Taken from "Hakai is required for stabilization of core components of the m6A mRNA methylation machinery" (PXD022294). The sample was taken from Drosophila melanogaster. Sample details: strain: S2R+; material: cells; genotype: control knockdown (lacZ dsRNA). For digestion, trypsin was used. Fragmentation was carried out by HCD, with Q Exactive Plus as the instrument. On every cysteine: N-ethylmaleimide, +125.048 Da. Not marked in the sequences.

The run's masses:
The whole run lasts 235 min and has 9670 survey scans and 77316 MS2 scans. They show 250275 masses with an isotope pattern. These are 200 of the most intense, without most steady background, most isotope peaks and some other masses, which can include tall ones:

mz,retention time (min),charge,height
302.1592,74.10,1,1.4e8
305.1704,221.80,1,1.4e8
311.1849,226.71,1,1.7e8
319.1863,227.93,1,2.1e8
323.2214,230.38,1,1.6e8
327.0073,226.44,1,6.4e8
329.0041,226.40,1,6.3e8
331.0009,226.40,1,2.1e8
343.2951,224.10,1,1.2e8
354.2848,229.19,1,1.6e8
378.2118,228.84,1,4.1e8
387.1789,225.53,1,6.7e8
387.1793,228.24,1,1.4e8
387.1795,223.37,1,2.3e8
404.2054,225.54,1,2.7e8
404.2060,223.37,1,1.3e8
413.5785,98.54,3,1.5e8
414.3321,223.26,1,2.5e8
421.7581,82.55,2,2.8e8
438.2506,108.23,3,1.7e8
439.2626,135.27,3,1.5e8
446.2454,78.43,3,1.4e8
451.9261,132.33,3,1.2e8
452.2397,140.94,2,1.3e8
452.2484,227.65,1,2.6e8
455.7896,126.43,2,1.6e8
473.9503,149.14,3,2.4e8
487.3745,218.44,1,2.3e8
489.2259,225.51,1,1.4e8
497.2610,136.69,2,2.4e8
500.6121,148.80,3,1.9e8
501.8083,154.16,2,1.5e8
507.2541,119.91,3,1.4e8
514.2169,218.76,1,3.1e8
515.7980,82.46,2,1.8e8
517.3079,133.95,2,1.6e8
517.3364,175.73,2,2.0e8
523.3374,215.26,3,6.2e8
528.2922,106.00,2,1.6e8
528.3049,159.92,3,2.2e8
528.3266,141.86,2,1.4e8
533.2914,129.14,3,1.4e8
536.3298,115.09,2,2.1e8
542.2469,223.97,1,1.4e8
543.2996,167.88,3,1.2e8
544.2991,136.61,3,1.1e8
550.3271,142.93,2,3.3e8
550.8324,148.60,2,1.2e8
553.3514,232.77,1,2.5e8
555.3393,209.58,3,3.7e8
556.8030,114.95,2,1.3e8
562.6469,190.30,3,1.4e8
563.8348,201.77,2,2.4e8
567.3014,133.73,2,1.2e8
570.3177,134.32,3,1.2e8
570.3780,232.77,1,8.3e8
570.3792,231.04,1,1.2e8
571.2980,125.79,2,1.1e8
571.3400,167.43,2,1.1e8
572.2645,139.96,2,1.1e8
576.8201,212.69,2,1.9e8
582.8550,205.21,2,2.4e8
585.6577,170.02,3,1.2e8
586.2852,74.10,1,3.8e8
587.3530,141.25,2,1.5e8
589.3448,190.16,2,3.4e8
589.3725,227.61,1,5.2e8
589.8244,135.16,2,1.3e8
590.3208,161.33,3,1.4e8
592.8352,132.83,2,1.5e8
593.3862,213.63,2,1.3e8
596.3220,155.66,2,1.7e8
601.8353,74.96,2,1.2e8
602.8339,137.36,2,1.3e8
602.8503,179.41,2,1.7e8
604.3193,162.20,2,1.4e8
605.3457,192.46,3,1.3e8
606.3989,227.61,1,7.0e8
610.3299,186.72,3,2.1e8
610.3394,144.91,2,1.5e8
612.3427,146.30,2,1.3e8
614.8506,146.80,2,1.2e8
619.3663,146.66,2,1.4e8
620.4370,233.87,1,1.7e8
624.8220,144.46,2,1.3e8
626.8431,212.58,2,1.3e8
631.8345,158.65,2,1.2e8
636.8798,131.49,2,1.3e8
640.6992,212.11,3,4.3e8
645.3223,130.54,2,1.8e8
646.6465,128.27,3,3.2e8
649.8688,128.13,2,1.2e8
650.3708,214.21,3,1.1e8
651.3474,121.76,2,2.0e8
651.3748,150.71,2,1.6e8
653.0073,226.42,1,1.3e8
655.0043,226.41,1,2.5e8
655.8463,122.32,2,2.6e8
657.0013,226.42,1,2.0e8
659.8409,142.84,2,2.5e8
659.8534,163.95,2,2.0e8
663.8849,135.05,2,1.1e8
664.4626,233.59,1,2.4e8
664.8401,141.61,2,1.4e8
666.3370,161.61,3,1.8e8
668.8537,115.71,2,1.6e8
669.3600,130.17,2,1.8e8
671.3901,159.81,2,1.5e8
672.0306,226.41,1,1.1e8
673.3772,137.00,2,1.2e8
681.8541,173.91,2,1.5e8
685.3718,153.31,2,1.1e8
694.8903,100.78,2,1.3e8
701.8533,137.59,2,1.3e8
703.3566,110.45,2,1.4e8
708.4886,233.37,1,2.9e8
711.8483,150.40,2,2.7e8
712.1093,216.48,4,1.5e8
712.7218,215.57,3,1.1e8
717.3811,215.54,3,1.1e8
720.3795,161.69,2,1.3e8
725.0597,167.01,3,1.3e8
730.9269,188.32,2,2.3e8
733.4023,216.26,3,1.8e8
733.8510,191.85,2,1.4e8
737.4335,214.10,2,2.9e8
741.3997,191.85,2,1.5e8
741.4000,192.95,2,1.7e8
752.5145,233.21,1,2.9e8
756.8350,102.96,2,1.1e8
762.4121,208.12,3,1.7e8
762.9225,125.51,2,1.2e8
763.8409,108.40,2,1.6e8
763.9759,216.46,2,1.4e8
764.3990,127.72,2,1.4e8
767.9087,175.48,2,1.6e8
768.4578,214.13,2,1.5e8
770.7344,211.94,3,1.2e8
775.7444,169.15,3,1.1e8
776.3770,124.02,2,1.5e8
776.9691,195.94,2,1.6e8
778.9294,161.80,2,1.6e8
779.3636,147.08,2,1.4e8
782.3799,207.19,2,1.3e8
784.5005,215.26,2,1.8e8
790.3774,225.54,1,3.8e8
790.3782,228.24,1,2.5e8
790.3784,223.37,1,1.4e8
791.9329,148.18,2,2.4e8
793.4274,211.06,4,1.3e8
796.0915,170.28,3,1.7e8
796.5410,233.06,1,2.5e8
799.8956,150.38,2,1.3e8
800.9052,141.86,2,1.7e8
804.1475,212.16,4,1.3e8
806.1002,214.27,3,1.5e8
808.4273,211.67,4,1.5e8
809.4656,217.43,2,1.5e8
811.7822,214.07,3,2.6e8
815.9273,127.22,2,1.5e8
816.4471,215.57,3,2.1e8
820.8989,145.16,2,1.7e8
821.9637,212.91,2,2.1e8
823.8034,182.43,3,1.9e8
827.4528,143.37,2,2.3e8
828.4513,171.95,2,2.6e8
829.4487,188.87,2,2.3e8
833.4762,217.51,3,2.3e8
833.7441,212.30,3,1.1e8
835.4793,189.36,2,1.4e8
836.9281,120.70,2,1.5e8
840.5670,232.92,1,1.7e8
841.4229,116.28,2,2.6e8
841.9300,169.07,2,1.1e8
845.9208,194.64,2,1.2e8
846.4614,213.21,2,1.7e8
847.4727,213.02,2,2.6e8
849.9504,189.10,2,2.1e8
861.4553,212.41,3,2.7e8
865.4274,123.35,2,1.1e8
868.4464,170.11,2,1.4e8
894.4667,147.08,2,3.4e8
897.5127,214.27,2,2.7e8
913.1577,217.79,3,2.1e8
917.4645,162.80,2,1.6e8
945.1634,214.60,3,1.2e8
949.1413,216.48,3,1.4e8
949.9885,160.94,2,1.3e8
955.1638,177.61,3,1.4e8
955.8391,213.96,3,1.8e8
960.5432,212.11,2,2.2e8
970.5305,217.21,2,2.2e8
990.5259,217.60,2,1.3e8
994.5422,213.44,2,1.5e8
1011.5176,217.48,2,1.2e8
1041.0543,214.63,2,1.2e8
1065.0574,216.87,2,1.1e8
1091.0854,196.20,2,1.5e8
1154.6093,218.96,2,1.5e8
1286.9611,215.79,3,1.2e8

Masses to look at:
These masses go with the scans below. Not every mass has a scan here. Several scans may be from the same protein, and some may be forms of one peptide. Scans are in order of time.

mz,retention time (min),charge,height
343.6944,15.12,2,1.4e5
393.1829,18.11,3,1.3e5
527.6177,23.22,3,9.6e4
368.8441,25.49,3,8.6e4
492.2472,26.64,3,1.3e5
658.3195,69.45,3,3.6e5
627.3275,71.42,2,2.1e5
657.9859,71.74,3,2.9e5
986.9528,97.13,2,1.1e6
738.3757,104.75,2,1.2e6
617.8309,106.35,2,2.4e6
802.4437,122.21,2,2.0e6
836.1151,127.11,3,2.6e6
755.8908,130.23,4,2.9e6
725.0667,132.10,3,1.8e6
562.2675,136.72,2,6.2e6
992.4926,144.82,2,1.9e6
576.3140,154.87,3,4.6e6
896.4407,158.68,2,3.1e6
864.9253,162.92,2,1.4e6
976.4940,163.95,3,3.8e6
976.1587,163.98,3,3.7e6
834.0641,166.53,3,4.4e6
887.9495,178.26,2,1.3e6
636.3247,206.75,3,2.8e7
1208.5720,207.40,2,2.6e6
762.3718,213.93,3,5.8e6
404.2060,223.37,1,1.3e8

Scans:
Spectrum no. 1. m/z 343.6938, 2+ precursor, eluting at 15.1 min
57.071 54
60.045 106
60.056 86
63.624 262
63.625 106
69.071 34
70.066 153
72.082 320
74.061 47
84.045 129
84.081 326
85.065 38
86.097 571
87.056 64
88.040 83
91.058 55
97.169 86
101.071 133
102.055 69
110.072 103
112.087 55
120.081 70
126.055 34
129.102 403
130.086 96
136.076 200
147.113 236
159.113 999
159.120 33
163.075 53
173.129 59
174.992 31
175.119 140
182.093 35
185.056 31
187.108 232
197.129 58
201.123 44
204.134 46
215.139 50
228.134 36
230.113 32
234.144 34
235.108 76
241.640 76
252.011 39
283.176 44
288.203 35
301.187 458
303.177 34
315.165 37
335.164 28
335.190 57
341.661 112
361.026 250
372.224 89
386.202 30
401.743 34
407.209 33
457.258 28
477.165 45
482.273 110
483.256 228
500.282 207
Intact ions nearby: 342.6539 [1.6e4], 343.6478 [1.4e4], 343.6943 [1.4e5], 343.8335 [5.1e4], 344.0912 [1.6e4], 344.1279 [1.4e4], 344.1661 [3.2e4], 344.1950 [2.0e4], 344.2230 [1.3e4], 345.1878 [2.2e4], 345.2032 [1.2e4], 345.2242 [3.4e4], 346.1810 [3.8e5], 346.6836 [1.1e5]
Top candidate: SVQAPGK
ID confidence: 0.99
Alternative assignments: nothing close
Source protein: PDZ and LIM domain protein Zasp (Zasp52, A1ZA47)
Peak annotations: 147.113 y1, 204.134 y2, 301.187 y3, 372.224 y4, 500.282 y5, 187.108 b2, 315.165 b3, 386.202 b4, 483.256 b5, 129.102 y1-H2O, 130.086 y1-NH3, 283.176 y3-H2O, 60.045 a1, 159.113 a2, 228.134 internal-VQ, 70.066 P immonium, 72.082 V immonium, 84.045 Q-NH3 immonium, 84.081 K-NH3 immonium, 101.071 Q immonium

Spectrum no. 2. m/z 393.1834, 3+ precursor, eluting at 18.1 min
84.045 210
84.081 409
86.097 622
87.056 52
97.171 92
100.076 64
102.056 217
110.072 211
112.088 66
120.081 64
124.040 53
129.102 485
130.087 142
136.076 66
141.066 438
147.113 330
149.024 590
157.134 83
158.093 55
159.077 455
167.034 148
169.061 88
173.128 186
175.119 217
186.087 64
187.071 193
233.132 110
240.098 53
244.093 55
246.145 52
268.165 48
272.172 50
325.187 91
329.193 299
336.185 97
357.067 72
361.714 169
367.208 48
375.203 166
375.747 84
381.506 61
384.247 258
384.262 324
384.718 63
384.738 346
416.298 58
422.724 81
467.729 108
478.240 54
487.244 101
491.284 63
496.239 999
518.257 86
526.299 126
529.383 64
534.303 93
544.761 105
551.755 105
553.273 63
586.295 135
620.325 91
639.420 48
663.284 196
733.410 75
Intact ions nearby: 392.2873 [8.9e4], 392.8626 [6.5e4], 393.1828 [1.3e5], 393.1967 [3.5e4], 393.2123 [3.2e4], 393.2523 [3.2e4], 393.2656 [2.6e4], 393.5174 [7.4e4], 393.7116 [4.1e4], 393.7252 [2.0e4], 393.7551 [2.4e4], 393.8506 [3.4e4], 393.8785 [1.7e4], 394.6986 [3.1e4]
Top candidate: GEGGYRNDGPR
ID confidence: 0.99
Alternative assignments: nothing close
Source protein: FI06040p (CG11844-RB, B5RIY3)
Peak annotations: 175.119 y1, 272.172 y2, 329.193 y3, 467.729 y8^2+, 496.239 y9^2+, 187.071 b2, 244.093 b3, 158.093 y1-NH3, 551.755 y10-H2O^2+, 169.061 b2-H2O, 159.077 a2, 84.045 E-H2O immonium, 87.056 N immonium, 102.056 E immonium, 112.088 R-NH3 immonium, 136.076 Y immonium

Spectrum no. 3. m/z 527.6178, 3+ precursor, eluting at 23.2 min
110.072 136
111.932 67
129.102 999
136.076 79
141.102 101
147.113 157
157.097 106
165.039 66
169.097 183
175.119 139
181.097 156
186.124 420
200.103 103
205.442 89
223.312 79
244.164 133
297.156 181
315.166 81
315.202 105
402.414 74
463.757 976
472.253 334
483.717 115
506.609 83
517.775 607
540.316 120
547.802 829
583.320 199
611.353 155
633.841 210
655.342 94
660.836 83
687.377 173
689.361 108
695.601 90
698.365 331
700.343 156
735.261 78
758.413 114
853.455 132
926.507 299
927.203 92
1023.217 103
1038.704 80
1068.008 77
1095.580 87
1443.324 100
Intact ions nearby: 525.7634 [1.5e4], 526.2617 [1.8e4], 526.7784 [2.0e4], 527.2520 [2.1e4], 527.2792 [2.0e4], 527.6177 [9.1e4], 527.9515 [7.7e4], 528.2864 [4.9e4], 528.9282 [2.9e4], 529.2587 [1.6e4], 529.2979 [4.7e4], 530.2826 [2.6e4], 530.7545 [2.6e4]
Top candidate: SKEAAPAPAASKPAER
ID confidence: 0.90
Alternative assignments: nothing close
Source protein: CCR4-NOT transcription complex subunit 4 (Cnot4, M9PB92)
Peak annotations: 175.119 y1, 472.253 y4, 687.377 y6, 758.413 y7, 926.507 y9, 463.757 y9^2+, 547.802 y11^2+, 583.320 y12^2+, 655.342 b7

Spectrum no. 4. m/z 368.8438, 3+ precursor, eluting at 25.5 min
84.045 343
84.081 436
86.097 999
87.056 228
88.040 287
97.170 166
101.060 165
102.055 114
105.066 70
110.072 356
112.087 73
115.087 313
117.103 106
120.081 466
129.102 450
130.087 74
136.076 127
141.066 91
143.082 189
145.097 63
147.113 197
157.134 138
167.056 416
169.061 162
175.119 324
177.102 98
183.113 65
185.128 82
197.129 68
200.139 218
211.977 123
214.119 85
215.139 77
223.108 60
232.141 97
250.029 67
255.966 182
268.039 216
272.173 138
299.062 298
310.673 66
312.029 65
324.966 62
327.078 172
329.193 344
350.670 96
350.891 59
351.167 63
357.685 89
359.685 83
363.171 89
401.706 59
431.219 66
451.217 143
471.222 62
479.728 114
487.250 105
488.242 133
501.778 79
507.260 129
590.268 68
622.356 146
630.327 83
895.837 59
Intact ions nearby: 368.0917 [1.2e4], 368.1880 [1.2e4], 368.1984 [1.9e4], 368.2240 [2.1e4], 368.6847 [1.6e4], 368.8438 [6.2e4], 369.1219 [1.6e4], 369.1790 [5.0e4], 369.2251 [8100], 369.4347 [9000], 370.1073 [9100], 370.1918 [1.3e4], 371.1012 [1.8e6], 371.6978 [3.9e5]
Top candidate: EGGFRNDGPR
ID confidence: 0.99
Alternative assignments: nothing close
Source protein: FI06040p (CG11844-RB, B5RIY3)
Peak annotations: 175.119 y1, 272.173 y2, 329.193 y3, 357.685 y6^2+, 431.219 y7^2+, 488.242 y9^2+, 451.217 y8-NH3^2+, 479.728 y9-NH3^2+, 169.061 b2-H2O, 102.055 a1, 363.171 precursor-NH3^3+, 84.045 E-H2O immonium, 87.056 N immonium, 88.040 D immonium, 112.087 R-NH3 immonium, 120.081 F immonium

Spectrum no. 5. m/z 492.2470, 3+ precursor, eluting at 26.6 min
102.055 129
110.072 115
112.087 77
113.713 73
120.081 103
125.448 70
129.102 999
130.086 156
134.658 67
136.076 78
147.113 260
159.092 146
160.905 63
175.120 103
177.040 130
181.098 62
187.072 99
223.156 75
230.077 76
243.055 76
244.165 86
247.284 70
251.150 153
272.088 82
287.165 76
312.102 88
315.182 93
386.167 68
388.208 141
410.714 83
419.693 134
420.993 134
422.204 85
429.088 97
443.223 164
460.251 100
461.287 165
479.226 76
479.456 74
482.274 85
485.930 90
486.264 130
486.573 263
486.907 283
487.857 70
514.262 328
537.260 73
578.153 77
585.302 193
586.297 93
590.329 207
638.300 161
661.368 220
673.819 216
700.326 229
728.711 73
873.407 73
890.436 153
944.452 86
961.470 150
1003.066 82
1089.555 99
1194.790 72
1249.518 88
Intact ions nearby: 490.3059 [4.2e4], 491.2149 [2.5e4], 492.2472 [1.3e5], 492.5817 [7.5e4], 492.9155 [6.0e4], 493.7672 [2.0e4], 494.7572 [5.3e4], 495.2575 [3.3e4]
Top candidate: KAGEGAADNAEWKK
ID confidence: 0.99
Alternative assignments: nothing close
Source protein: FI06040p (CG11844-RB, B5RIY3)
Peak annotations: 147.113 y1, 461.287 y3, 590.329 y4, 661.368 y5, 388.208 y6^2+, 890.436 y7, 961.470 y8, 638.300 y12^2+, 673.819 y13^2+, 443.223 b5, 514.262 b6, 585.302 b7, 700.326 b8, 129.102 y1-H2O, 130.086 y1-NH3, 873.407 y7-NH3, 944.452 y8-NH3, 486.264 a6, 486.573 precursor-NH3^3+, 102.055 E immonium, 159.092 W immonium, 486.907 precursor-NH3^3+ isotope

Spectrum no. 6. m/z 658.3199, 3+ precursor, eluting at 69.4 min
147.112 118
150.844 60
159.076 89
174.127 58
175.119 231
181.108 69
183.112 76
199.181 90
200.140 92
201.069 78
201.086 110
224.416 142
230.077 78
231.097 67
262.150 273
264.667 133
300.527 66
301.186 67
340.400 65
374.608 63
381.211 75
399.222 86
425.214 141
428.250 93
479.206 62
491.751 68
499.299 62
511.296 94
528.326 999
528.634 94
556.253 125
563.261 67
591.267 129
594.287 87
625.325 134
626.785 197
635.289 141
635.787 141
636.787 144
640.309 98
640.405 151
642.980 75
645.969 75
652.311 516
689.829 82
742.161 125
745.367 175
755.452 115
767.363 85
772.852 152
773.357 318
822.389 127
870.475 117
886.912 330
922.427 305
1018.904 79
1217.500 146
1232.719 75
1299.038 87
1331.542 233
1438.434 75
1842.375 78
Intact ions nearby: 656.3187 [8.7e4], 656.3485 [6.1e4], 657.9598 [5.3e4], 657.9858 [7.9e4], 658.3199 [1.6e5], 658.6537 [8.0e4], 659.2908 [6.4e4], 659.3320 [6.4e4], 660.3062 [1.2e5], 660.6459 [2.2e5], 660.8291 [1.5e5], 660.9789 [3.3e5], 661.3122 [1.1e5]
Top candidate: KAEVTESCEDNLPQKR with an M+1 precursor
ID confidence: 0.99
Alternative assignments: nothing close
Source protein: CCR4-NOT transcription complex subunit 4 (Cnot4, M9PB92)
Peak annotations: 175.119 y1, 528.326 y4, 264.667 y4^2+, 755.452 y6, 870.475 y7, 772.852 y12^2+, 822.389 y13^2+, 886.912 y14^2+, 922.427 y15^2+, 200.140 b2, 428.250 b4, 745.367 b7, 1217.500 b10, 1331.542 b11, 491.751 y8-NH3^2+, 183.112 b2-NH3, 301.186 a3, 652.311 precursor-NH3^3+, 201.086 internal-AE, 230.077 internal-DN, 231.097 internal-TE, 773.357 y12^2+ isotope

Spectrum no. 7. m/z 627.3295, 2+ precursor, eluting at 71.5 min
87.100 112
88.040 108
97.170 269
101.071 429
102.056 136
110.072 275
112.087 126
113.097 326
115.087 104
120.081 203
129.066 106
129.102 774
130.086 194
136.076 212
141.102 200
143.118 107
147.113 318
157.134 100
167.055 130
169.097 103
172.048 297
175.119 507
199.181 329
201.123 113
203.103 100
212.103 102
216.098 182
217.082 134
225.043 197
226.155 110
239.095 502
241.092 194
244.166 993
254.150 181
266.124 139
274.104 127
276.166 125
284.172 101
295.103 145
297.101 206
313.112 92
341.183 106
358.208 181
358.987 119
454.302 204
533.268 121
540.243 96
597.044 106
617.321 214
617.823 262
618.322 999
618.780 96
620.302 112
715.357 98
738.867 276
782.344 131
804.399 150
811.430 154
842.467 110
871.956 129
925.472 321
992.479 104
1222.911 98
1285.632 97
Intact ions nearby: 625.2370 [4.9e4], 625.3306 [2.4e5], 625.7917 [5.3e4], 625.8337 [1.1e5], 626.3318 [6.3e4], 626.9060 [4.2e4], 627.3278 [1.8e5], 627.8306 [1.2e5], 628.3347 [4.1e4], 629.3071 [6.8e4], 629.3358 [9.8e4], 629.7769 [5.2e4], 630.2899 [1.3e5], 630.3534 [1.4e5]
Top candidate: QSINNENPLPK
ID confidence: 0.95
Alternative assignments: nothing close
Source protein: CCR4-NOT transcription complex subunit 4 (Cnot4, M9PB92)
Peak annotations: 147.113 y1, 244.166 y2, 454.302 y4, 811.430 y7, 925.472 y8, 216.098 b2, 129.102 y1-H2O, 130.086 y1-NH3, 226.155 y2-H2O, 276.166 y5-NH3^2+, 540.243 b5-NH3, 782.344 b7-H2O, 992.479 b9-H2O, 101.071 a1, 618.322 precursor-H2O^2+, 102.056 E immonium

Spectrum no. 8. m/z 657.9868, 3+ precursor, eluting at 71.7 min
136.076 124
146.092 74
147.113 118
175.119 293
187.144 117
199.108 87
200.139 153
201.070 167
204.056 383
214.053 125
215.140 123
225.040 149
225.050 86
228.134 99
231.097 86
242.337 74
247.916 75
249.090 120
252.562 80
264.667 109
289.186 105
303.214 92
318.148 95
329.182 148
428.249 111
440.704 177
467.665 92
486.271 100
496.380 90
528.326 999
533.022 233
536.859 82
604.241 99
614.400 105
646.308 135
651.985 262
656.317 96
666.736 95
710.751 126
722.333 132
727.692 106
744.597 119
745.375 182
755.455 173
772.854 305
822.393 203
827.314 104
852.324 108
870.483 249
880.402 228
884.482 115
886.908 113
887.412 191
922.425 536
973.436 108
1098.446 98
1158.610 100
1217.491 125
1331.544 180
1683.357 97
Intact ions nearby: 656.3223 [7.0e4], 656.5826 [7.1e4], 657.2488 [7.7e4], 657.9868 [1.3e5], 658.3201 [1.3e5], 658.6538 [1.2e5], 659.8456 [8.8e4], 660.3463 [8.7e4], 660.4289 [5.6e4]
Top candidate: KAEVTESCEDNLPQKR
ID confidence: 0.99
Alternative assignments: nothing close
Source protein: CCR4-NOT transcription complex subunit 4 (Cnot4, M9PB92)
Peak annotations: 175.119 y1, 303.214 y2, 528.326 y4, 264.667 y4^2+, 755.455 y6, 870.483 y7, 722.333 y11^2+, 772.854 y12^2+, 822.393 y13^2+, 886.908 y14^2+, 922.425 y15^2+, 200.139 b2, 329.182 b3, 428.249 b4, 745.375 b7, 973.436 b8, 1217.491 b10, 1331.544 b11, 651.985 precursor-H2O^3+, 228.134 internal-NL, 231.097 internal-TE, 887.412 y14^2+ isotope

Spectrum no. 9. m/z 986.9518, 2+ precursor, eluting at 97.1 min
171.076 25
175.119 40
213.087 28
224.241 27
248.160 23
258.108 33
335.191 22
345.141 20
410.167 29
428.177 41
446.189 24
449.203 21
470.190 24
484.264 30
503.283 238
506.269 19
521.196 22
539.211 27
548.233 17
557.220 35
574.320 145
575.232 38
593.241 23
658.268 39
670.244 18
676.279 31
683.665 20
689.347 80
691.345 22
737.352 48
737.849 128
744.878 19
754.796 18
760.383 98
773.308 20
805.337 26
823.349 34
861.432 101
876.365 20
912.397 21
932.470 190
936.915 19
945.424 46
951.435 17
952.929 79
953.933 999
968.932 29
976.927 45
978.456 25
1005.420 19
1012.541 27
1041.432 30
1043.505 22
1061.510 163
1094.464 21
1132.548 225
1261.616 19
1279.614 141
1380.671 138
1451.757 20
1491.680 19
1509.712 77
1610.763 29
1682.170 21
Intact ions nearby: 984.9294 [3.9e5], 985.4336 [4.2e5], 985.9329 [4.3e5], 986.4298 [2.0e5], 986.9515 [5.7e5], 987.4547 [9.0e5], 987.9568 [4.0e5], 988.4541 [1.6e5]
Top candidate: SSTSTETFAEATADAPASTK
ID confidence: 0.99
Alternative assignments: nothing close
Source protein: CCR4-NOT transcription complex subunit 4 (Cnot4, M9PB92)
Peak annotations: 248.160 y2, 335.191 y3, 503.283 y5, 574.320 y6, 689.347 y7, 760.383 y8, 861.432 y9, 932.470 y10, 1061.510 y11, 1132.548 y12, 1279.614 y13, 1380.671 y14, 1509.712 y15, 1610.763 y16, 593.241 b6, 912.397 b9, 1041.432 b10, 1043.505 y11-H2O, 1261.616 y13-H2O, 258.108 b3-H2O, 345.141 b4-H2O, 446.189 b5-H2O, 575.232 b6-H2O, 676.279 b7-H2O, 823.349 b8-H2O, 1094.464 b11-H2O, 449.203 internal-ETFA

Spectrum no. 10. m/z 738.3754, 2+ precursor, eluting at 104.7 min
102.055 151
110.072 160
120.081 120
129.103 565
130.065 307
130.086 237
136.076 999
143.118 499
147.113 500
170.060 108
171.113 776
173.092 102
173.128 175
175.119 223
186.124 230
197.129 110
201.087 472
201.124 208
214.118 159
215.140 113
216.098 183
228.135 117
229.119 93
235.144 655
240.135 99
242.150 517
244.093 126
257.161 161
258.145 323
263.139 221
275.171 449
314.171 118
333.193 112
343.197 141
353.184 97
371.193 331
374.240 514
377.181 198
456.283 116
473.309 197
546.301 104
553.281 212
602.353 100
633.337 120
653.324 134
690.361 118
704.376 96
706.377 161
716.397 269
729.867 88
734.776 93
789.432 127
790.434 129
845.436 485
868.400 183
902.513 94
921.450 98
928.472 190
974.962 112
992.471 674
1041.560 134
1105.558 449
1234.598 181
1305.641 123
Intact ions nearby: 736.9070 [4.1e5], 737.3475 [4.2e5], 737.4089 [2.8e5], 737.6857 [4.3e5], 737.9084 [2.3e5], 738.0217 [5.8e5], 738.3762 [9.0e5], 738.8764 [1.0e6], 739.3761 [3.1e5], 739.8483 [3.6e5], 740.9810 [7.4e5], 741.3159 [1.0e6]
Top candidate: GLAELM(+15.99)ENEVVQK
ID confidence: 0.99
Alternative assignments: nothing close
Source protein: CCR4-NOT transcription complex subunit 4 (Cnot4, M9PB92)
Peak annotations: 147.113 y1, 275.171 y2, 374.240 y3, 473.309 y4, 602.353 y5, 716.397 y6, 845.436 y7, 992.471 y8, 1105.558 y9, 553.281 y9^2+, 1234.598 y10, 1305.641 y11, 653.324 y11^2+, 171.113 b2, 242.150 b3, 371.193 b4, 129.103 y1-H2O, 130.086 y1-NH3, 257.161 y2-H2O, 258.145 y2-NH3, 456.283 y4-NH3, 928.472 y8-CH4SO, 1041.560 y9-CH4SO, 353.184 b4-H2O, 143.118 a2, 343.197 a4, 706.377 precursor-CH4SO^2+, 729.867 precursor-NH3^2+, 173.092 internal-AE-CO, 201.087 internal-AE, 201.124 internal-EV-CO, 216.098 internal-EN-CO, 228.135 internal-VQ, 229.119 internal-EV, 244.093 internal-EN, 314.171 internal-LAE, 102.055 E immonium

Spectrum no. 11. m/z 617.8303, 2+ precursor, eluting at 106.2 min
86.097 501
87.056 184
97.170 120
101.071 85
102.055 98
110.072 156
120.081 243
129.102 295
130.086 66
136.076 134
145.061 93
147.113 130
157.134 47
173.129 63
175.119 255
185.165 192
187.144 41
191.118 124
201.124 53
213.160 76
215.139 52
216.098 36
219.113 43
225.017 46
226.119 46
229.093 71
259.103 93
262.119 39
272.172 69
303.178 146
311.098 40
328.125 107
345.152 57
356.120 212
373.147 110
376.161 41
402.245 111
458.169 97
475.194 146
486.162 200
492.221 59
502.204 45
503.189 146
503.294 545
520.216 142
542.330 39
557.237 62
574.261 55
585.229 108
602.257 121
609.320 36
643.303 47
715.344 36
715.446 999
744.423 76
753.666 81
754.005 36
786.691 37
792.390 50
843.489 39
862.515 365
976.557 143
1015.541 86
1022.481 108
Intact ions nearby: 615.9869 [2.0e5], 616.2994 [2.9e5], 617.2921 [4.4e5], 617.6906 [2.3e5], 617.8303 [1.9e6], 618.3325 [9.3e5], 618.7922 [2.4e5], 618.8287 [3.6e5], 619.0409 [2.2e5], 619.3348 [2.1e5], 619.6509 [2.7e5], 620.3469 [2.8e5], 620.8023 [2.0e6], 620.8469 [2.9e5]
Top candidate: SGNNFVITVQR
ID confidence: 0.99
Alternative assignments: nothing close
Source protein: PDZ and LIM domain protein Zasp (Zasp52, A1ZA47)
Peak annotations: 175.119 y1, 303.178 y2, 402.245 y3, 503.294 y4, 715.446 y6, 862.515 y7, 976.557 y8, 145.061 b2, 259.103 b3, 373.147 b4, 520.216 b5, 356.120 b4-NH3, 502.204 b5-H2O, 503.189 b5-NH3, 602.257 b6-NH3, 715.344 b7-NH3, 345.152 a4, 492.221 a5, 609.320 precursor-NH3^2+, 173.129 internal-TV-CO, 185.165 internal-VI-CO, 187.144 internal-IT-CO, 201.124 internal-TV, 213.160 internal-VI, 215.139 internal-IT, 229.093 internal-NN, 262.119 internal-NF, 376.161 internal-NNF, 86.097 L/I immonium, 87.056 N immonium, 101.071 Q immonium, 120.081 F immonium

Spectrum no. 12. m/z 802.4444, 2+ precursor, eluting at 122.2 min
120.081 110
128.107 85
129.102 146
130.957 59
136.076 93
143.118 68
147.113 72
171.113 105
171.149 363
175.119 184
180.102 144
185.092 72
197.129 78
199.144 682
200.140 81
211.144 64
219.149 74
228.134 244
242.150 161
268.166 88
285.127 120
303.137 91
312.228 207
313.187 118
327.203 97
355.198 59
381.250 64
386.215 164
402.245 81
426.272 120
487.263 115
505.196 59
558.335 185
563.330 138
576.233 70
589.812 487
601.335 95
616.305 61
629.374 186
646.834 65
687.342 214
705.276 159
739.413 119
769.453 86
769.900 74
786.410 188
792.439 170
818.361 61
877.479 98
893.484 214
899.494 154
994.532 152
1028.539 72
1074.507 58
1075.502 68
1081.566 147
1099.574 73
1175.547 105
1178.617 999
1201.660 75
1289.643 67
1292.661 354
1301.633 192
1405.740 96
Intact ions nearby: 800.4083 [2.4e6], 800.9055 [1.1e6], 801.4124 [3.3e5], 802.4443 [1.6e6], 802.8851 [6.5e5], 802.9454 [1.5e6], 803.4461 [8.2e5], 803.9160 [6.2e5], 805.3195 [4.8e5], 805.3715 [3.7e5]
Top candidate: VVINPSTTYAGVQVR
ID confidence: 0.99
Alternative assignments: nothing close
Source protein: CCR4-NOT transcription complex subunit 4 (Cnot4, M9PB92)
Peak annotations: 175.119 y1, 402.245 y3, 558.335 y5, 629.374 y6, 792.439 y7, 893.484 y8, 994.532 y9, 1081.566 y10, 1178.617 y11, 589.812 y11^2+, 1292.661 y12, 646.834 y12^2+, 1405.740 y13, 199.144 b2, 312.228 b3, 426.272 b4, 1028.539 b10-H2O, 171.149 a2, 185.092 internal-PS, 200.140 internal-IN-CO, 228.134 internal-IN, 327.203 internal-VIN, 136.076 Y immonium

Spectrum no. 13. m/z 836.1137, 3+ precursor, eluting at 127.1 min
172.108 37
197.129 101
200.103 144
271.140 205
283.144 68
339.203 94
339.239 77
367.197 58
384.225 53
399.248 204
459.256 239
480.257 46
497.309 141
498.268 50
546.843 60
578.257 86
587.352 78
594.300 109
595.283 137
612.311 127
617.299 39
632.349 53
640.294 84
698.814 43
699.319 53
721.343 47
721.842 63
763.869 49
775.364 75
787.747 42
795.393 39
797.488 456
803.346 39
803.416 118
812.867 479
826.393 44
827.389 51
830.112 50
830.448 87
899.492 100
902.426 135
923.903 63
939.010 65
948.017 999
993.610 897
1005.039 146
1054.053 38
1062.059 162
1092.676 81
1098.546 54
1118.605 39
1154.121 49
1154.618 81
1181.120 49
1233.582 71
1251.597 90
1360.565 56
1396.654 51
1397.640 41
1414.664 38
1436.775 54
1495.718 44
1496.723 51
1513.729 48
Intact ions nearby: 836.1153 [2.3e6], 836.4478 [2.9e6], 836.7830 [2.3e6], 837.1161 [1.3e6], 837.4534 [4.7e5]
Top candidate: QAAINNPPTGTEGYVPVPIKPNTK
ID confidence: 0.99
Alternative assignments: nothing close
Source protein: PDZ and LIM domain protein Zasp (Zasp52, A1ZA47)
Peak annotations: 459.256 y4, 587.352 y5, 797.488 y7, 399.248 y7^2+, 993.610 y9, 497.309 y9^2+, 1092.676 y10, 546.843 y10^2+, 899.492 y17^2+, 948.017 y18^2+, 1005.039 y19^2+, 1062.059 y20^2+, 1118.605 y21^2+, 1154.121 y22^2+, 200.103 b2, 271.140 b3, 384.225 b4, 498.268 b5, 612.311 b6, 1251.597 b13, 1414.664 b14, 1513.729 b15, 939.010 y18-H2O^2+, 1181.120 y23-NH3^2+, 367.197 b4-NH3, 480.257 b5-H2O, 594.300 b6-H2O, 595.283 b6-NH3, 1233.582 b13-H2O, 1396.654 b14-H2O, 1397.640 b14-NH3, 1495.718 b15-H2O, 172.108 a2, 830.112 precursor-H2O^3+, 197.129 internal-VP, 339.239 internal-PIK, 830.448 precursor-H2O^3+ isotope, 1154.618 y22^2+ isotope, 1496.723 b15-H2O isotope

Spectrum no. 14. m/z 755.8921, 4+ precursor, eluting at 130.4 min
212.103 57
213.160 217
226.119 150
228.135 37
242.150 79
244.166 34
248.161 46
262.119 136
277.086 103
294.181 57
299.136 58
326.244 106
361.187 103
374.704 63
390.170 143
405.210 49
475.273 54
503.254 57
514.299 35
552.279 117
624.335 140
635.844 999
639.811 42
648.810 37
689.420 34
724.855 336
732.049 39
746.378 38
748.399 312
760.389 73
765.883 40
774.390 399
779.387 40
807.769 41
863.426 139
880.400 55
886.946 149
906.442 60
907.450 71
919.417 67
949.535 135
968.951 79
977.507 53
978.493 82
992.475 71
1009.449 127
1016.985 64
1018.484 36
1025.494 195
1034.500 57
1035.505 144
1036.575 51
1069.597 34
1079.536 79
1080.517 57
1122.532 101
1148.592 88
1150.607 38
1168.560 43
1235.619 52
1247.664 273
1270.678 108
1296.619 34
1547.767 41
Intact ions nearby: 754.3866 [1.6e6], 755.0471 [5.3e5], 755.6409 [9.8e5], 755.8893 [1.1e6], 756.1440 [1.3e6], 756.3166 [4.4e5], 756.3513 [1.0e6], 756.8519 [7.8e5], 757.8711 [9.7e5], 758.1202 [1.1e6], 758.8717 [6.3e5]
Top candidate: GGSTWRPHVTPTGNVPQPNSPYLQTVTK with an M+1 precursor
ID confidence: 0.90
Alternative assignments: nothing close
Source protein: PDZ and LIM domain protein Zasp (Zasp52, A1ZA47)
Peak annotations: 248.161 y2, 689.420 y6, 949.535 y8, 475.273 y8^2+, 1036.575 y9, 1150.607 y10, 1247.664 y11, 624.335 y11^2+, 978.493 b9, 1079.536 b10, 724.855 b14^2+, 1547.767 b15, 774.390 b15^2+, 886.946 b17^2+, 765.883 b15-NH3^2+, 299.136 internal-PNS, 405.210 internal-YLQ

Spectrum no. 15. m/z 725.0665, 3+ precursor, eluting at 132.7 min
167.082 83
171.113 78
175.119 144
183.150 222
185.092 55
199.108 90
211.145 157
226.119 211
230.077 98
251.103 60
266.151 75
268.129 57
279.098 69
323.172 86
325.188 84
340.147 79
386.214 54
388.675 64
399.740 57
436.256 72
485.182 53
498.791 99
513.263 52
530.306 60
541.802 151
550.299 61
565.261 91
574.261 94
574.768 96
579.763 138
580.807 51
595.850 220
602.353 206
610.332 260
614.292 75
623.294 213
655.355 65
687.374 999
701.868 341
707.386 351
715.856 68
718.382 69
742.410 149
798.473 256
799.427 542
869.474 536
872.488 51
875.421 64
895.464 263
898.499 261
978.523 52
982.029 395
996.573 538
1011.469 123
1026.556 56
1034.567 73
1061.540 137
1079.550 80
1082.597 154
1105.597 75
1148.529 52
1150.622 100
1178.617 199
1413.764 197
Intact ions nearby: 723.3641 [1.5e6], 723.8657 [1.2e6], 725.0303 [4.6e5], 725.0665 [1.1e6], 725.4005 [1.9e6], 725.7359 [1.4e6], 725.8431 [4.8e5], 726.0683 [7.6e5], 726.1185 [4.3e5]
Top candidate: LPPQPQVPPHPQLVDNLQR
ID confidence: 0.90
Alternative assignments: nothing close
Source protein: CCR4-NOT transcription complex subunit 4 (Cnot4, M9PB92)
Peak annotations: 175.119 y1, 530.306 y4, 323.172 y5^2+, 1082.597 y9, 541.802 y9^2+, 610.332 y10^2+, 1413.764 y12, 707.386 y12^2+, 869.474 y15^2+, 982.029 y17^2+, 687.374 y18^3+, 211.145 b2, 436.256 b4, 183.150 a2, 325.188 internal-PQV, 550.299 internal-PQPQV

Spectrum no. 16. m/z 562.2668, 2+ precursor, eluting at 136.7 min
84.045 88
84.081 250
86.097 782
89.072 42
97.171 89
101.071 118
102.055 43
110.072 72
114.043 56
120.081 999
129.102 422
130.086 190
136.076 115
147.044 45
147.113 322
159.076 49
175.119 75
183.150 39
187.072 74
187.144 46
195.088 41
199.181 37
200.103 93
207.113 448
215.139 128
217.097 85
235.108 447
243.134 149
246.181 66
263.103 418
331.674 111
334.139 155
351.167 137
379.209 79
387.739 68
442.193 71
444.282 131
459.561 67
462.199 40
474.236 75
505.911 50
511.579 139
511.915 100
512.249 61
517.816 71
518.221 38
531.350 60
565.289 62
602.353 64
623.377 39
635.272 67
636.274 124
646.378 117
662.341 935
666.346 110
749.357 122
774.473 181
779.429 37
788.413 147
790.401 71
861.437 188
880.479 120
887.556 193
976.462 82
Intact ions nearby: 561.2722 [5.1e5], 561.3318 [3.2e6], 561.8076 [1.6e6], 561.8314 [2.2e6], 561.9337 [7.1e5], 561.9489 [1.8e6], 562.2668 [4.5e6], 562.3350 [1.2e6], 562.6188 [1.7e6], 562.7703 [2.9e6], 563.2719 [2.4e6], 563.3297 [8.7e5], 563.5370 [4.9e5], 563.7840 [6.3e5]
Top candidate: FDAQPWGFR
ID confidence: 0.90
Alternative assignments: nothing close
Source protein: PDZ and LIM domain protein Zasp (Zasp52, A1ZA47)
Peak annotations: 175.119 y1, 379.209 y3, 565.289 y4, 662.341 y5, 331.674 y5^2+, 790.401 y6, 861.437 y7, 976.462 y8, 263.103 b2, 334.139 b3, 462.199 b4, 235.108 a2, 84.045 Q-NH3 immonium, 101.071 Q immonium, 120.081 F immonium

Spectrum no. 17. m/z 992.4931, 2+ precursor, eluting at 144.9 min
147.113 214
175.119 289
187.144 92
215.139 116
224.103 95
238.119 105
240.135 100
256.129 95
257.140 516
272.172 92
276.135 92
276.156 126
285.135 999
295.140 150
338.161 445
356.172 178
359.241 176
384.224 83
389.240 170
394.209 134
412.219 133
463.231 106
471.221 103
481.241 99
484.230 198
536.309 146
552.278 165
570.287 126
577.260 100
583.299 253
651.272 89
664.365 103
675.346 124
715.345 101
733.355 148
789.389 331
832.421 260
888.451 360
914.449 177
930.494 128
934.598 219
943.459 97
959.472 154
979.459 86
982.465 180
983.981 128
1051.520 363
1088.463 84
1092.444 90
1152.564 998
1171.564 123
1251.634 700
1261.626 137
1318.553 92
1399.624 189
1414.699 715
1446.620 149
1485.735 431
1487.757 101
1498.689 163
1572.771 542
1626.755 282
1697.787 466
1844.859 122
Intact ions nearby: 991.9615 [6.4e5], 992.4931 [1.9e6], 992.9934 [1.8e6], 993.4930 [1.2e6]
Top candidate: VGPSASAYVTYVNNSDALR
ID confidence: 0.99
Alternative assignments: nothing close
Source protein: CCR4-NOT transcription complex subunit 4 (Cnot4, M9PB92)
Peak annotations: 175.119 y1, 359.241 y3, 675.346 y6, 789.389 y7, 888.451 y8, 1051.520 y9, 1152.564 y10, 1251.634 y11, 1414.699 y12, 1485.735 y13, 1572.771 y14, 914.449 y17^2+, 412.219 b5, 570.287 b7, 733.355 b8, 832.421 b9, 394.209 b5-H2O, 481.241 b6-H2O, 552.278 b7-H2O, 715.345 b8-H2O, 384.224 a5, 983.981 precursor-NH3^2+, 238.119 internal-PSA-H2O, 256.129 internal-PSA, 577.260 internal-PSASAY

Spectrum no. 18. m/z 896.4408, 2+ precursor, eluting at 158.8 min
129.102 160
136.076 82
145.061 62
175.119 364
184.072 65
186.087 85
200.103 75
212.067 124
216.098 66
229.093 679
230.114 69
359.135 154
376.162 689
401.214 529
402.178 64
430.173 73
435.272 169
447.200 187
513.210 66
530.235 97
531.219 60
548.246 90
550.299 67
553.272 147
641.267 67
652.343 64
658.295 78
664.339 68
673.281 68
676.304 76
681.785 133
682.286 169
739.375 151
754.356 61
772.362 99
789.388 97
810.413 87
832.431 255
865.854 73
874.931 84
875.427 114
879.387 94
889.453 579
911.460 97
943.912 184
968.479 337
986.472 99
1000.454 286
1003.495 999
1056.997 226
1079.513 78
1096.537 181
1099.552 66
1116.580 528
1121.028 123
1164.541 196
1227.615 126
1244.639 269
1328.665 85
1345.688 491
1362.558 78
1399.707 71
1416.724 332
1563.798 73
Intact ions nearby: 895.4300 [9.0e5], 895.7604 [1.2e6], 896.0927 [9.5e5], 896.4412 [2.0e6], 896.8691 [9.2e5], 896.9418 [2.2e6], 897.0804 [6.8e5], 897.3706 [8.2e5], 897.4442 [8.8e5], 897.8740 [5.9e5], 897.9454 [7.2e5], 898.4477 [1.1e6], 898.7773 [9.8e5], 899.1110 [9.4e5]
Top candidate: NNFATQINGPANDFLR
ID confidence: 0.99
Alternative assignments: nothing close
Source protein: CCR4-NOT transcription complex subunit 4 (Cnot4, M9PB92)
Peak annotations: 175.119 y1, 435.272 y3, 550.299 y4, 664.339 y5, 832.431 y7, 889.453 y8, 1003.495 y9, 1116.580 y10, 1244.639 y11, 1345.688 y12, 1416.724 y13, 1563.798 y14, 229.093 b2, 376.162 b3, 447.200 b4, 548.246 b5, 676.304 b6, 789.388 b7, 986.472 y9-NH3, 1099.552 y10-NH3, 1227.615 y11-NH3, 1328.665 y12-NH3, 1399.707 y13-NH3, 212.067 b2-NH3, 359.135 b3-NH3, 430.173 b4-NH3, 530.235 b5-H2O, 531.219 b5-NH3, 658.295 b6-H2O, 772.362 b7-NH3, 230.114 internal-TQ
Another precursor seems to contribute: ANFEVHDVTM(+15.99)SDLLQGTASVSQYR (3+, m/z 895.42): 186.087 b2, 553.272 y4, 652.343 y5, 739.375 y6, 810.413 y7, 911.460 y8, 968.479 y9, 1096.537 y10, 1362.558 b12

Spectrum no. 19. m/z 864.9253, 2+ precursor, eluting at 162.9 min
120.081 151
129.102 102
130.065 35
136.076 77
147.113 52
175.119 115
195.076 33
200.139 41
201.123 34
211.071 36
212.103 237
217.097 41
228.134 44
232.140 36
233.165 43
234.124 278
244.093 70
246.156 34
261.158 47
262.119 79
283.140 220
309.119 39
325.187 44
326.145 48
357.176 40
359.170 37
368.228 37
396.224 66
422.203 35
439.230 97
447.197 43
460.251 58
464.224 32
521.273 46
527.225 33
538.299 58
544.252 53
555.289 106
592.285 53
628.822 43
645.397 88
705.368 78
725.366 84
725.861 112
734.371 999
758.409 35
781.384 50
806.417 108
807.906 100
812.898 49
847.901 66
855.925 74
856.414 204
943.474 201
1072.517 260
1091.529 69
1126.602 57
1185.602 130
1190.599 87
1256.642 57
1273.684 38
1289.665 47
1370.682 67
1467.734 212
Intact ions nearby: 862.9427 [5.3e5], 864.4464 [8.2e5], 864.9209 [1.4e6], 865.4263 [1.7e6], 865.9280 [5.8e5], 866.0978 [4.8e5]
Top candidate: no reliable match

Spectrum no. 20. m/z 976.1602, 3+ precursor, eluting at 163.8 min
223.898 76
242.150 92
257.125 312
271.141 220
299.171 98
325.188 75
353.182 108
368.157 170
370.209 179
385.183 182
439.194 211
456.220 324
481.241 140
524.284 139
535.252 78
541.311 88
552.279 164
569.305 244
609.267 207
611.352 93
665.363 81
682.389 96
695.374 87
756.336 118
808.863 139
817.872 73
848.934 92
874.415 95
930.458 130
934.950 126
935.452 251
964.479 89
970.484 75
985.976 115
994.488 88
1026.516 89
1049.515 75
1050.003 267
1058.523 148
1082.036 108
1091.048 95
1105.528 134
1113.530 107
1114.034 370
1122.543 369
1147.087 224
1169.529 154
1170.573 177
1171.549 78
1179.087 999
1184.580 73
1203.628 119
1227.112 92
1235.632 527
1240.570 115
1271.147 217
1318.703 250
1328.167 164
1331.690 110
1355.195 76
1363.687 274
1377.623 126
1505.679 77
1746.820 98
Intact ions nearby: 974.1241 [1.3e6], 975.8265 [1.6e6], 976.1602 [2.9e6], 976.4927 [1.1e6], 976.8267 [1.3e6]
Top candidate: AQANAIIQQQLLQQHAGENLFGGNM(+15.99)SK with an M+1 precursor
ID confidence: 0.99
Alternative assignments: nothing close
Source protein: CCR4-NOT transcription complex subunit 4 (Cnot4, M9PB92)
Peak annotations: 609.267 y6, 756.336 y7, 1169.529 y11, 1240.570 y12, 1377.623 y13, 1505.679 y14, 1746.820 y16, 930.458 y17^2+, 994.488 y18^2+, 1058.523 y19^2+, 1122.543 y20^2+, 1179.087 y21^2+, 1235.632 y22^2+, 1271.147 y23^2+, 1328.167 y24^2+, 1363.687 y25^2+, 271.141 b3, 385.183 b4, 456.220 b5, 569.305 b6, 682.389 b7, 1105.528 y11-CH4SO, 808.863 y15-NH3^2+, 985.976 y18-NH3^2+, 1026.516 y19-CH4SO^2+, 1049.515 y19-H2O^2+, 1050.003 y19-NH3^2+, 1114.034 y20-NH3^2+, 1147.087 y21-CH4SO^2+, 1170.573 y21-NH3^2+, 1203.628 y22-CH4SO^2+, 1227.112 y22-NH3^2+, 1331.690 y25-CH4SO^2+, 368.157 b4-NH3, 439.194 b5-NH3, 552.279 b6-NH3, 665.363 b7-NH3, 541.311 a6, 242.150 internal-IQ, 257.125 internal-QQ, 299.171 internal-NAI, 370.209 internal-IQQ

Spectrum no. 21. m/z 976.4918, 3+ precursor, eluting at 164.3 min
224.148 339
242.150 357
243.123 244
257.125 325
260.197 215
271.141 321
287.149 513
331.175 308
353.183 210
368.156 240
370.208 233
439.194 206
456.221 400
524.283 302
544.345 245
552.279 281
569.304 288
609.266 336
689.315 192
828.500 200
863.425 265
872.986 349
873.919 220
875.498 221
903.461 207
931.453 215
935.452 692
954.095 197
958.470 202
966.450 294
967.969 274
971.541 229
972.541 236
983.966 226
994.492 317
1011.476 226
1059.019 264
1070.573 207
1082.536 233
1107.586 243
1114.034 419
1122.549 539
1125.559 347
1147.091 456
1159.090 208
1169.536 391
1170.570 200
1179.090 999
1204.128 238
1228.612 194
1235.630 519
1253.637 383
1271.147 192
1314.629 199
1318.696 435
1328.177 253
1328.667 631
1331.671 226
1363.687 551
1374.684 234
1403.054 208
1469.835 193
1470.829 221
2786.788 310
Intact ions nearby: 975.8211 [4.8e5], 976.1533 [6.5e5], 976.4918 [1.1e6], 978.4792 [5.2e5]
Top candidate: AQANAIIQQQLLQQHAGENLFGGNM(+15.99)SK with an M+2 precursor
ID confidence: 0.90
Alternative assignments: nothing close
Source protein: CCR4-NOT transcription complex subunit 4 (Cnot4, M9PB92)
Peak annotations: 609.266 y6, 1169.536 y11, 689.315 y13^2+, 873.919 y16^2+, 994.492 y18^2+, 1122.549 y20^2+, 1179.090 y21^2+, 1235.630 y22^2+, 1271.147 y23^2+, 1328.177 y24^2+, 1363.687 y25^2+, 271.141 b3, 456.221 b5, 569.304 b6, 1114.034 y20-NH3^2+, 1147.091 y21-CH4SO^2+, 1170.570 y21-NH3^2+, 368.156 b4-NH3, 439.194 b5-NH3, 552.279 b6-NH3, 257.125 internal-ANA, 370.208 internal-IQQ

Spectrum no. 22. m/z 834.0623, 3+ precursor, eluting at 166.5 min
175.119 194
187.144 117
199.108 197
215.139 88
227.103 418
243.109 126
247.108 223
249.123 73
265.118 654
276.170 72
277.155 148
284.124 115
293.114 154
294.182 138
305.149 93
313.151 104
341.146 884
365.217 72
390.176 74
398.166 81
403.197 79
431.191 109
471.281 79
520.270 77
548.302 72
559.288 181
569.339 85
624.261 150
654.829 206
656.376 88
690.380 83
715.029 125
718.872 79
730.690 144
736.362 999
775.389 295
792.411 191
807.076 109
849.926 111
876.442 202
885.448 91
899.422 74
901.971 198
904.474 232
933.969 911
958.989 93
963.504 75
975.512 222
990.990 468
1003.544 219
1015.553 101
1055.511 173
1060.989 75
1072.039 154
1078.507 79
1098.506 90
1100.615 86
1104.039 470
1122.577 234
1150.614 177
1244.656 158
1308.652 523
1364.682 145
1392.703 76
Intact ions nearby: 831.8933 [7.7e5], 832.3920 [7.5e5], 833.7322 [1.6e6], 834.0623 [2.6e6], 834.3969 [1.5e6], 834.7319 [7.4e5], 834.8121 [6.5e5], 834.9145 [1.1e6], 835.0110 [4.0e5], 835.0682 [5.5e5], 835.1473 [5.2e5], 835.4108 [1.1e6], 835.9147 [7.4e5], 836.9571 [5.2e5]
Top candidate: EYPENPADFKPLSQEEM(+15.99)IAFK with an M+1 precursor
ID confidence: 0.99
Alternative assignments: nothing close
Source protein: CCR4-NOT transcription complex subunit 4 (Cnot4, M9PB92)
Peak annotations: 294.182 y2, 365.217 y3, 1098.506 y9, 1308.652 y11, 654.829 y11^2+, 718.872 y12^2+, 792.411 y13^2+, 849.926 y14^2+, 885.448 y15^2+, 933.969 y16^2+, 990.990 y17^2+, 1055.511 y18^2+, 1104.039 y19^2+, 736.362 y19^3+, 293.114 b2, 276.170 y2-H2O, 277.155 y2-NH3, 690.380 y6-CH4SO, 1244.656 y11-CH4SO, 876.442 y15-H2O^2+, 901.971 y16-CH4SO^2+, 958.989 y17-CH4SO^2+, 1072.039 y19-CH4SO^2+, 265.118 a2, 199.108 internal-PE-CO, 227.103 internal-PE, 284.124 internal-PAD, 341.146 internal-PEN, 398.166 internal-NPAD, 431.191 internal-PADF, 559.288 internal-PADFK, 624.261 internal-PENPAD

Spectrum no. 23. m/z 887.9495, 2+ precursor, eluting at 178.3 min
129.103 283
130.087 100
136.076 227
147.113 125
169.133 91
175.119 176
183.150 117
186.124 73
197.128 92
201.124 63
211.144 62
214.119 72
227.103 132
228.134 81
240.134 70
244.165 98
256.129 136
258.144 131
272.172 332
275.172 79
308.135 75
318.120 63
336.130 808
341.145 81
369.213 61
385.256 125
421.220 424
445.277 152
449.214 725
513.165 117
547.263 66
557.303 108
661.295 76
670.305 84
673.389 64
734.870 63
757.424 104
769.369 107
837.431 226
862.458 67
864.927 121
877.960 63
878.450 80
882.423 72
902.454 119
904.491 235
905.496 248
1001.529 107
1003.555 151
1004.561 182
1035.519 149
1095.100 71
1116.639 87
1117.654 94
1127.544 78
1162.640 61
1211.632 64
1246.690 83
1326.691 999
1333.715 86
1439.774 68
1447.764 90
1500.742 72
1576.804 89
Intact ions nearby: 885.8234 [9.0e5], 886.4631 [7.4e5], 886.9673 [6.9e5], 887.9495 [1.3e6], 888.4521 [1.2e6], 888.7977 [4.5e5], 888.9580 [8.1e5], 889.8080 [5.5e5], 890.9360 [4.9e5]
Top candidate: (-17.03)-QSHLPDLVNDIDGIQK
ID confidence: 0.99
Alternative assignments: nothing close
Source protein: CCR4-NOT transcription complex subunit 4 (Cnot4, M9PB92)
Peak annotations: 147.113 y1, 275.172 y2, 445.277 y4, 673.389 y6, 902.454 y8, 1001.529 y9, 1326.691 y12, 1439.774 y13, 336.130 b3, 449.214 b4, 661.295 b6, 1500.742 b14, 129.103 y1-H2O, 130.087 y1-NH3, 258.144 y2-NH3, 1211.632 y11-H2O, 318.120 b3-H2O, 308.135 a3, 421.220 a4, 183.150 internal-LP-CO, 186.124 internal-VN-CO, 211.144 internal-LP, 214.119 internal-VN
Another precursor seems to contribute: VPENSELVFTVGDIPR (2+, m/z 886.47): 175.119 y1, 197.128 b2, 272.172 y2, 385.256 y3, 557.303 y5, 757.424 y7, 769.369 b7, 904.491 y8, 1003.555 y9, 1116.639 y10

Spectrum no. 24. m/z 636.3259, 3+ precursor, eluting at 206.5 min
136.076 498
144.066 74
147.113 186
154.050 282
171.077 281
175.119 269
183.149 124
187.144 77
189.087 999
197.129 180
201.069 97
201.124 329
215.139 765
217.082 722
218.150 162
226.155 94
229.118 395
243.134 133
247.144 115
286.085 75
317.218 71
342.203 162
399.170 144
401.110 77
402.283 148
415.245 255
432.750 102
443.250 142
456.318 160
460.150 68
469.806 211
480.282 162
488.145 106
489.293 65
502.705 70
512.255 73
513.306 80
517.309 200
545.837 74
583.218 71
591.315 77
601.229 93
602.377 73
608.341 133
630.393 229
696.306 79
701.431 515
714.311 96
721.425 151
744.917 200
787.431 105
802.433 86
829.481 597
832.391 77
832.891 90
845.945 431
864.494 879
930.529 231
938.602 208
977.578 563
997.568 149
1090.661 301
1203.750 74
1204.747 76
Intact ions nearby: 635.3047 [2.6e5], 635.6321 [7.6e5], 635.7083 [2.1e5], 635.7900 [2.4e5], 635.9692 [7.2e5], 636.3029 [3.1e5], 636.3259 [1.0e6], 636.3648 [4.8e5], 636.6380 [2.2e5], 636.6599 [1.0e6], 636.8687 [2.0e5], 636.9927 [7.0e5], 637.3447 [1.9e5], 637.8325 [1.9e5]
Top candidate: no peptide assigned
Some peaks fit a peptide that may have been co-isolated: DLLTPFEPVLK (2+, m/z 636.37): 147.113 y1, 229.118 b2, 342.203 b3, 443.250 b4, 456.318 y4, 829.481 y7, 930.529 y8

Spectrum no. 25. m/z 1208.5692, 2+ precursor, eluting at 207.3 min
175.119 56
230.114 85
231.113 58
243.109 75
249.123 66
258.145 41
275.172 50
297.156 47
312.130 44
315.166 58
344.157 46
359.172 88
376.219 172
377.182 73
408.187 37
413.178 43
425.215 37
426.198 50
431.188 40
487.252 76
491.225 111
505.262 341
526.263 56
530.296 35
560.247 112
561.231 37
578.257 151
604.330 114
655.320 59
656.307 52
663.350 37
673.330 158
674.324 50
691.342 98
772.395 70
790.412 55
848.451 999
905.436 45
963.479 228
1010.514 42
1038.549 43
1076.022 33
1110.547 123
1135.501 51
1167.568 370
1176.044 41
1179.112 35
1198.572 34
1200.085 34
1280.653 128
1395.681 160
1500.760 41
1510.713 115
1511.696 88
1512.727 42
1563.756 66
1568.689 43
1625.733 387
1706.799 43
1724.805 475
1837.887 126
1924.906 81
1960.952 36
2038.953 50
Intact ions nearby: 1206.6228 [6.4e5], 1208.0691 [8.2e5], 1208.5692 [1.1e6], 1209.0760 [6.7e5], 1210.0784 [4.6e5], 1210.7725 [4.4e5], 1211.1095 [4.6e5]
Top candidate: FTQNSIVDDDLGFDPFVETQK with an M+1 precursor
ID confidence: 0.99
Alternative assignments: nothing close
Source protein: CCR4-NOT transcription complex subunit 4 (Cnot4, M9PB92)
Peak annotations: 275.172 y2, 376.219 y3, 505.262 y4, 604.330 y5, 848.451 y7, 963.479 y8, 1110.547 y9, 1167.568 y10, 1280.653 y11, 1395.681 y12, 1510.713 y13, 1625.733 y14, 1724.805 y15, 1837.887 y16, 1924.906 y17, 2038.953 y18, 249.123 b2, 377.182 b3, 491.225 b4, 578.257 b5, 691.342 b6, 790.412 b7, 905.436 b8, 1135.501 b10, 258.145 y2-NH3, 487.252 y4-H2O, 1706.799 y15-H2O, 231.113 b2-H2O, 359.172 b3-H2O, 560.247 b5-H2O, 561.231 b5-NH3, 673.330 b6-H2O, 772.395 b7-H2O, 663.350 a6, 230.114 internal-TQ, 243.109 internal-QN, 297.156 internal-NSI-H2O, 315.166 internal-NSI, 344.157 internal-TQN, 431.188 internal-TQNS

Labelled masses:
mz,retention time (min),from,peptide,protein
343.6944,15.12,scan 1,SVQAPGK,Zasp52
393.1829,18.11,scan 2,GEGGYRNDGPR,FI06040p (B5RIY3)
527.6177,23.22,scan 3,SKEAAPAPAASKPAER,Cnot4
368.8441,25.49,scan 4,EGGFRNDGPR,FI06040p (B5RIY3)
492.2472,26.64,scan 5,KAGEGAADNAEWKK,FI06040p (B5RIY3)
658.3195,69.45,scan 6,KAEVTESCEDNLPQKR with an M+1 precursor,Cnot4
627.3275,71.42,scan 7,QSINNENPLPK,Cnot4
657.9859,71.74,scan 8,KAEVTESCEDNLPQKR,Cnot4
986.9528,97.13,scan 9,SSTSTETFAEATADAPASTK,Cnot4
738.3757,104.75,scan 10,GLAELM(+15.99)ENEVVQK,Cnot4
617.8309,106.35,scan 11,SGNNFVITVQR,Zasp52
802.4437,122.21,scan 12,VVINPSTTYAGVQVR,Cnot4
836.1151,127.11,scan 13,QAAINNPPTGTEGYVPVPIKPNTK,Zasp52
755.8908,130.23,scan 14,GGSTWRPHVTPTGNVPQPNSPYLQTVTK with an M+1 precursor,Zasp52
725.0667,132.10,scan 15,LPPQPQVPPHPQLVDNLQR,Cnot4
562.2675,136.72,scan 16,FDAQPWGFR,Zasp52
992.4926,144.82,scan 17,VGPSASAYVTYVNNSDALR,Cnot4
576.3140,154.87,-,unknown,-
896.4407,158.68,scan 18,NNFATQINGPANDFLR,Cnot4
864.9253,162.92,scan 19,unknown,-
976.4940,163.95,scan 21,AQANAIIQQQLLQQHAGENLFGGNM(+15.99)SK with an M+2 precursor,Cnot4
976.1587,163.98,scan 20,AQANAIIQQQLLQQHAGENLFGGNM(+15.99)SK with an M+1 precursor,Cnot4
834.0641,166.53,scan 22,EYPENPADFKPLSQEEM(+15.99)IAFK with an M+1 precursor,Cnot4
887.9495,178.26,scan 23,(-17.03)-QSHLPDLVNDIDGIQK,Cnot4
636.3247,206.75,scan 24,unknown,-
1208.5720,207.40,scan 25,FTQNSIVDDDLGFDPFVETQK with an M+1 precursor,Cnot4
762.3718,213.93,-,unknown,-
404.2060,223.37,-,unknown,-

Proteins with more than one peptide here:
- Scans 1, 11, 13, 14 and 16: 5 peptides of PDZ and LIM domain protein Zasp (Zasp52, A1ZA47). These scans cover residues 14-22, 78-116, 335-358 and 488-494 of its 2194 residues.
- Scans 2, 4 and 5: 3 peptides of FI06040p (CG11844-RB, B5RIY3). These scans cover residues 278-291 and 351-371 of its 451 residues.
- Scans 3, 6, 7, 8, 9, 10, 12, 15, 17, 18, 20, 21, 22, 23 and 25: 13 peptides of CCR4-NOT transcription complex subunit 4 (Cnot4, M9PB92). These scans cover residues 58-78, 140-173, 364-383, 413-428, 440-455, 608-623, 682-697, 703-729 and 818-881 of its 1062 residues.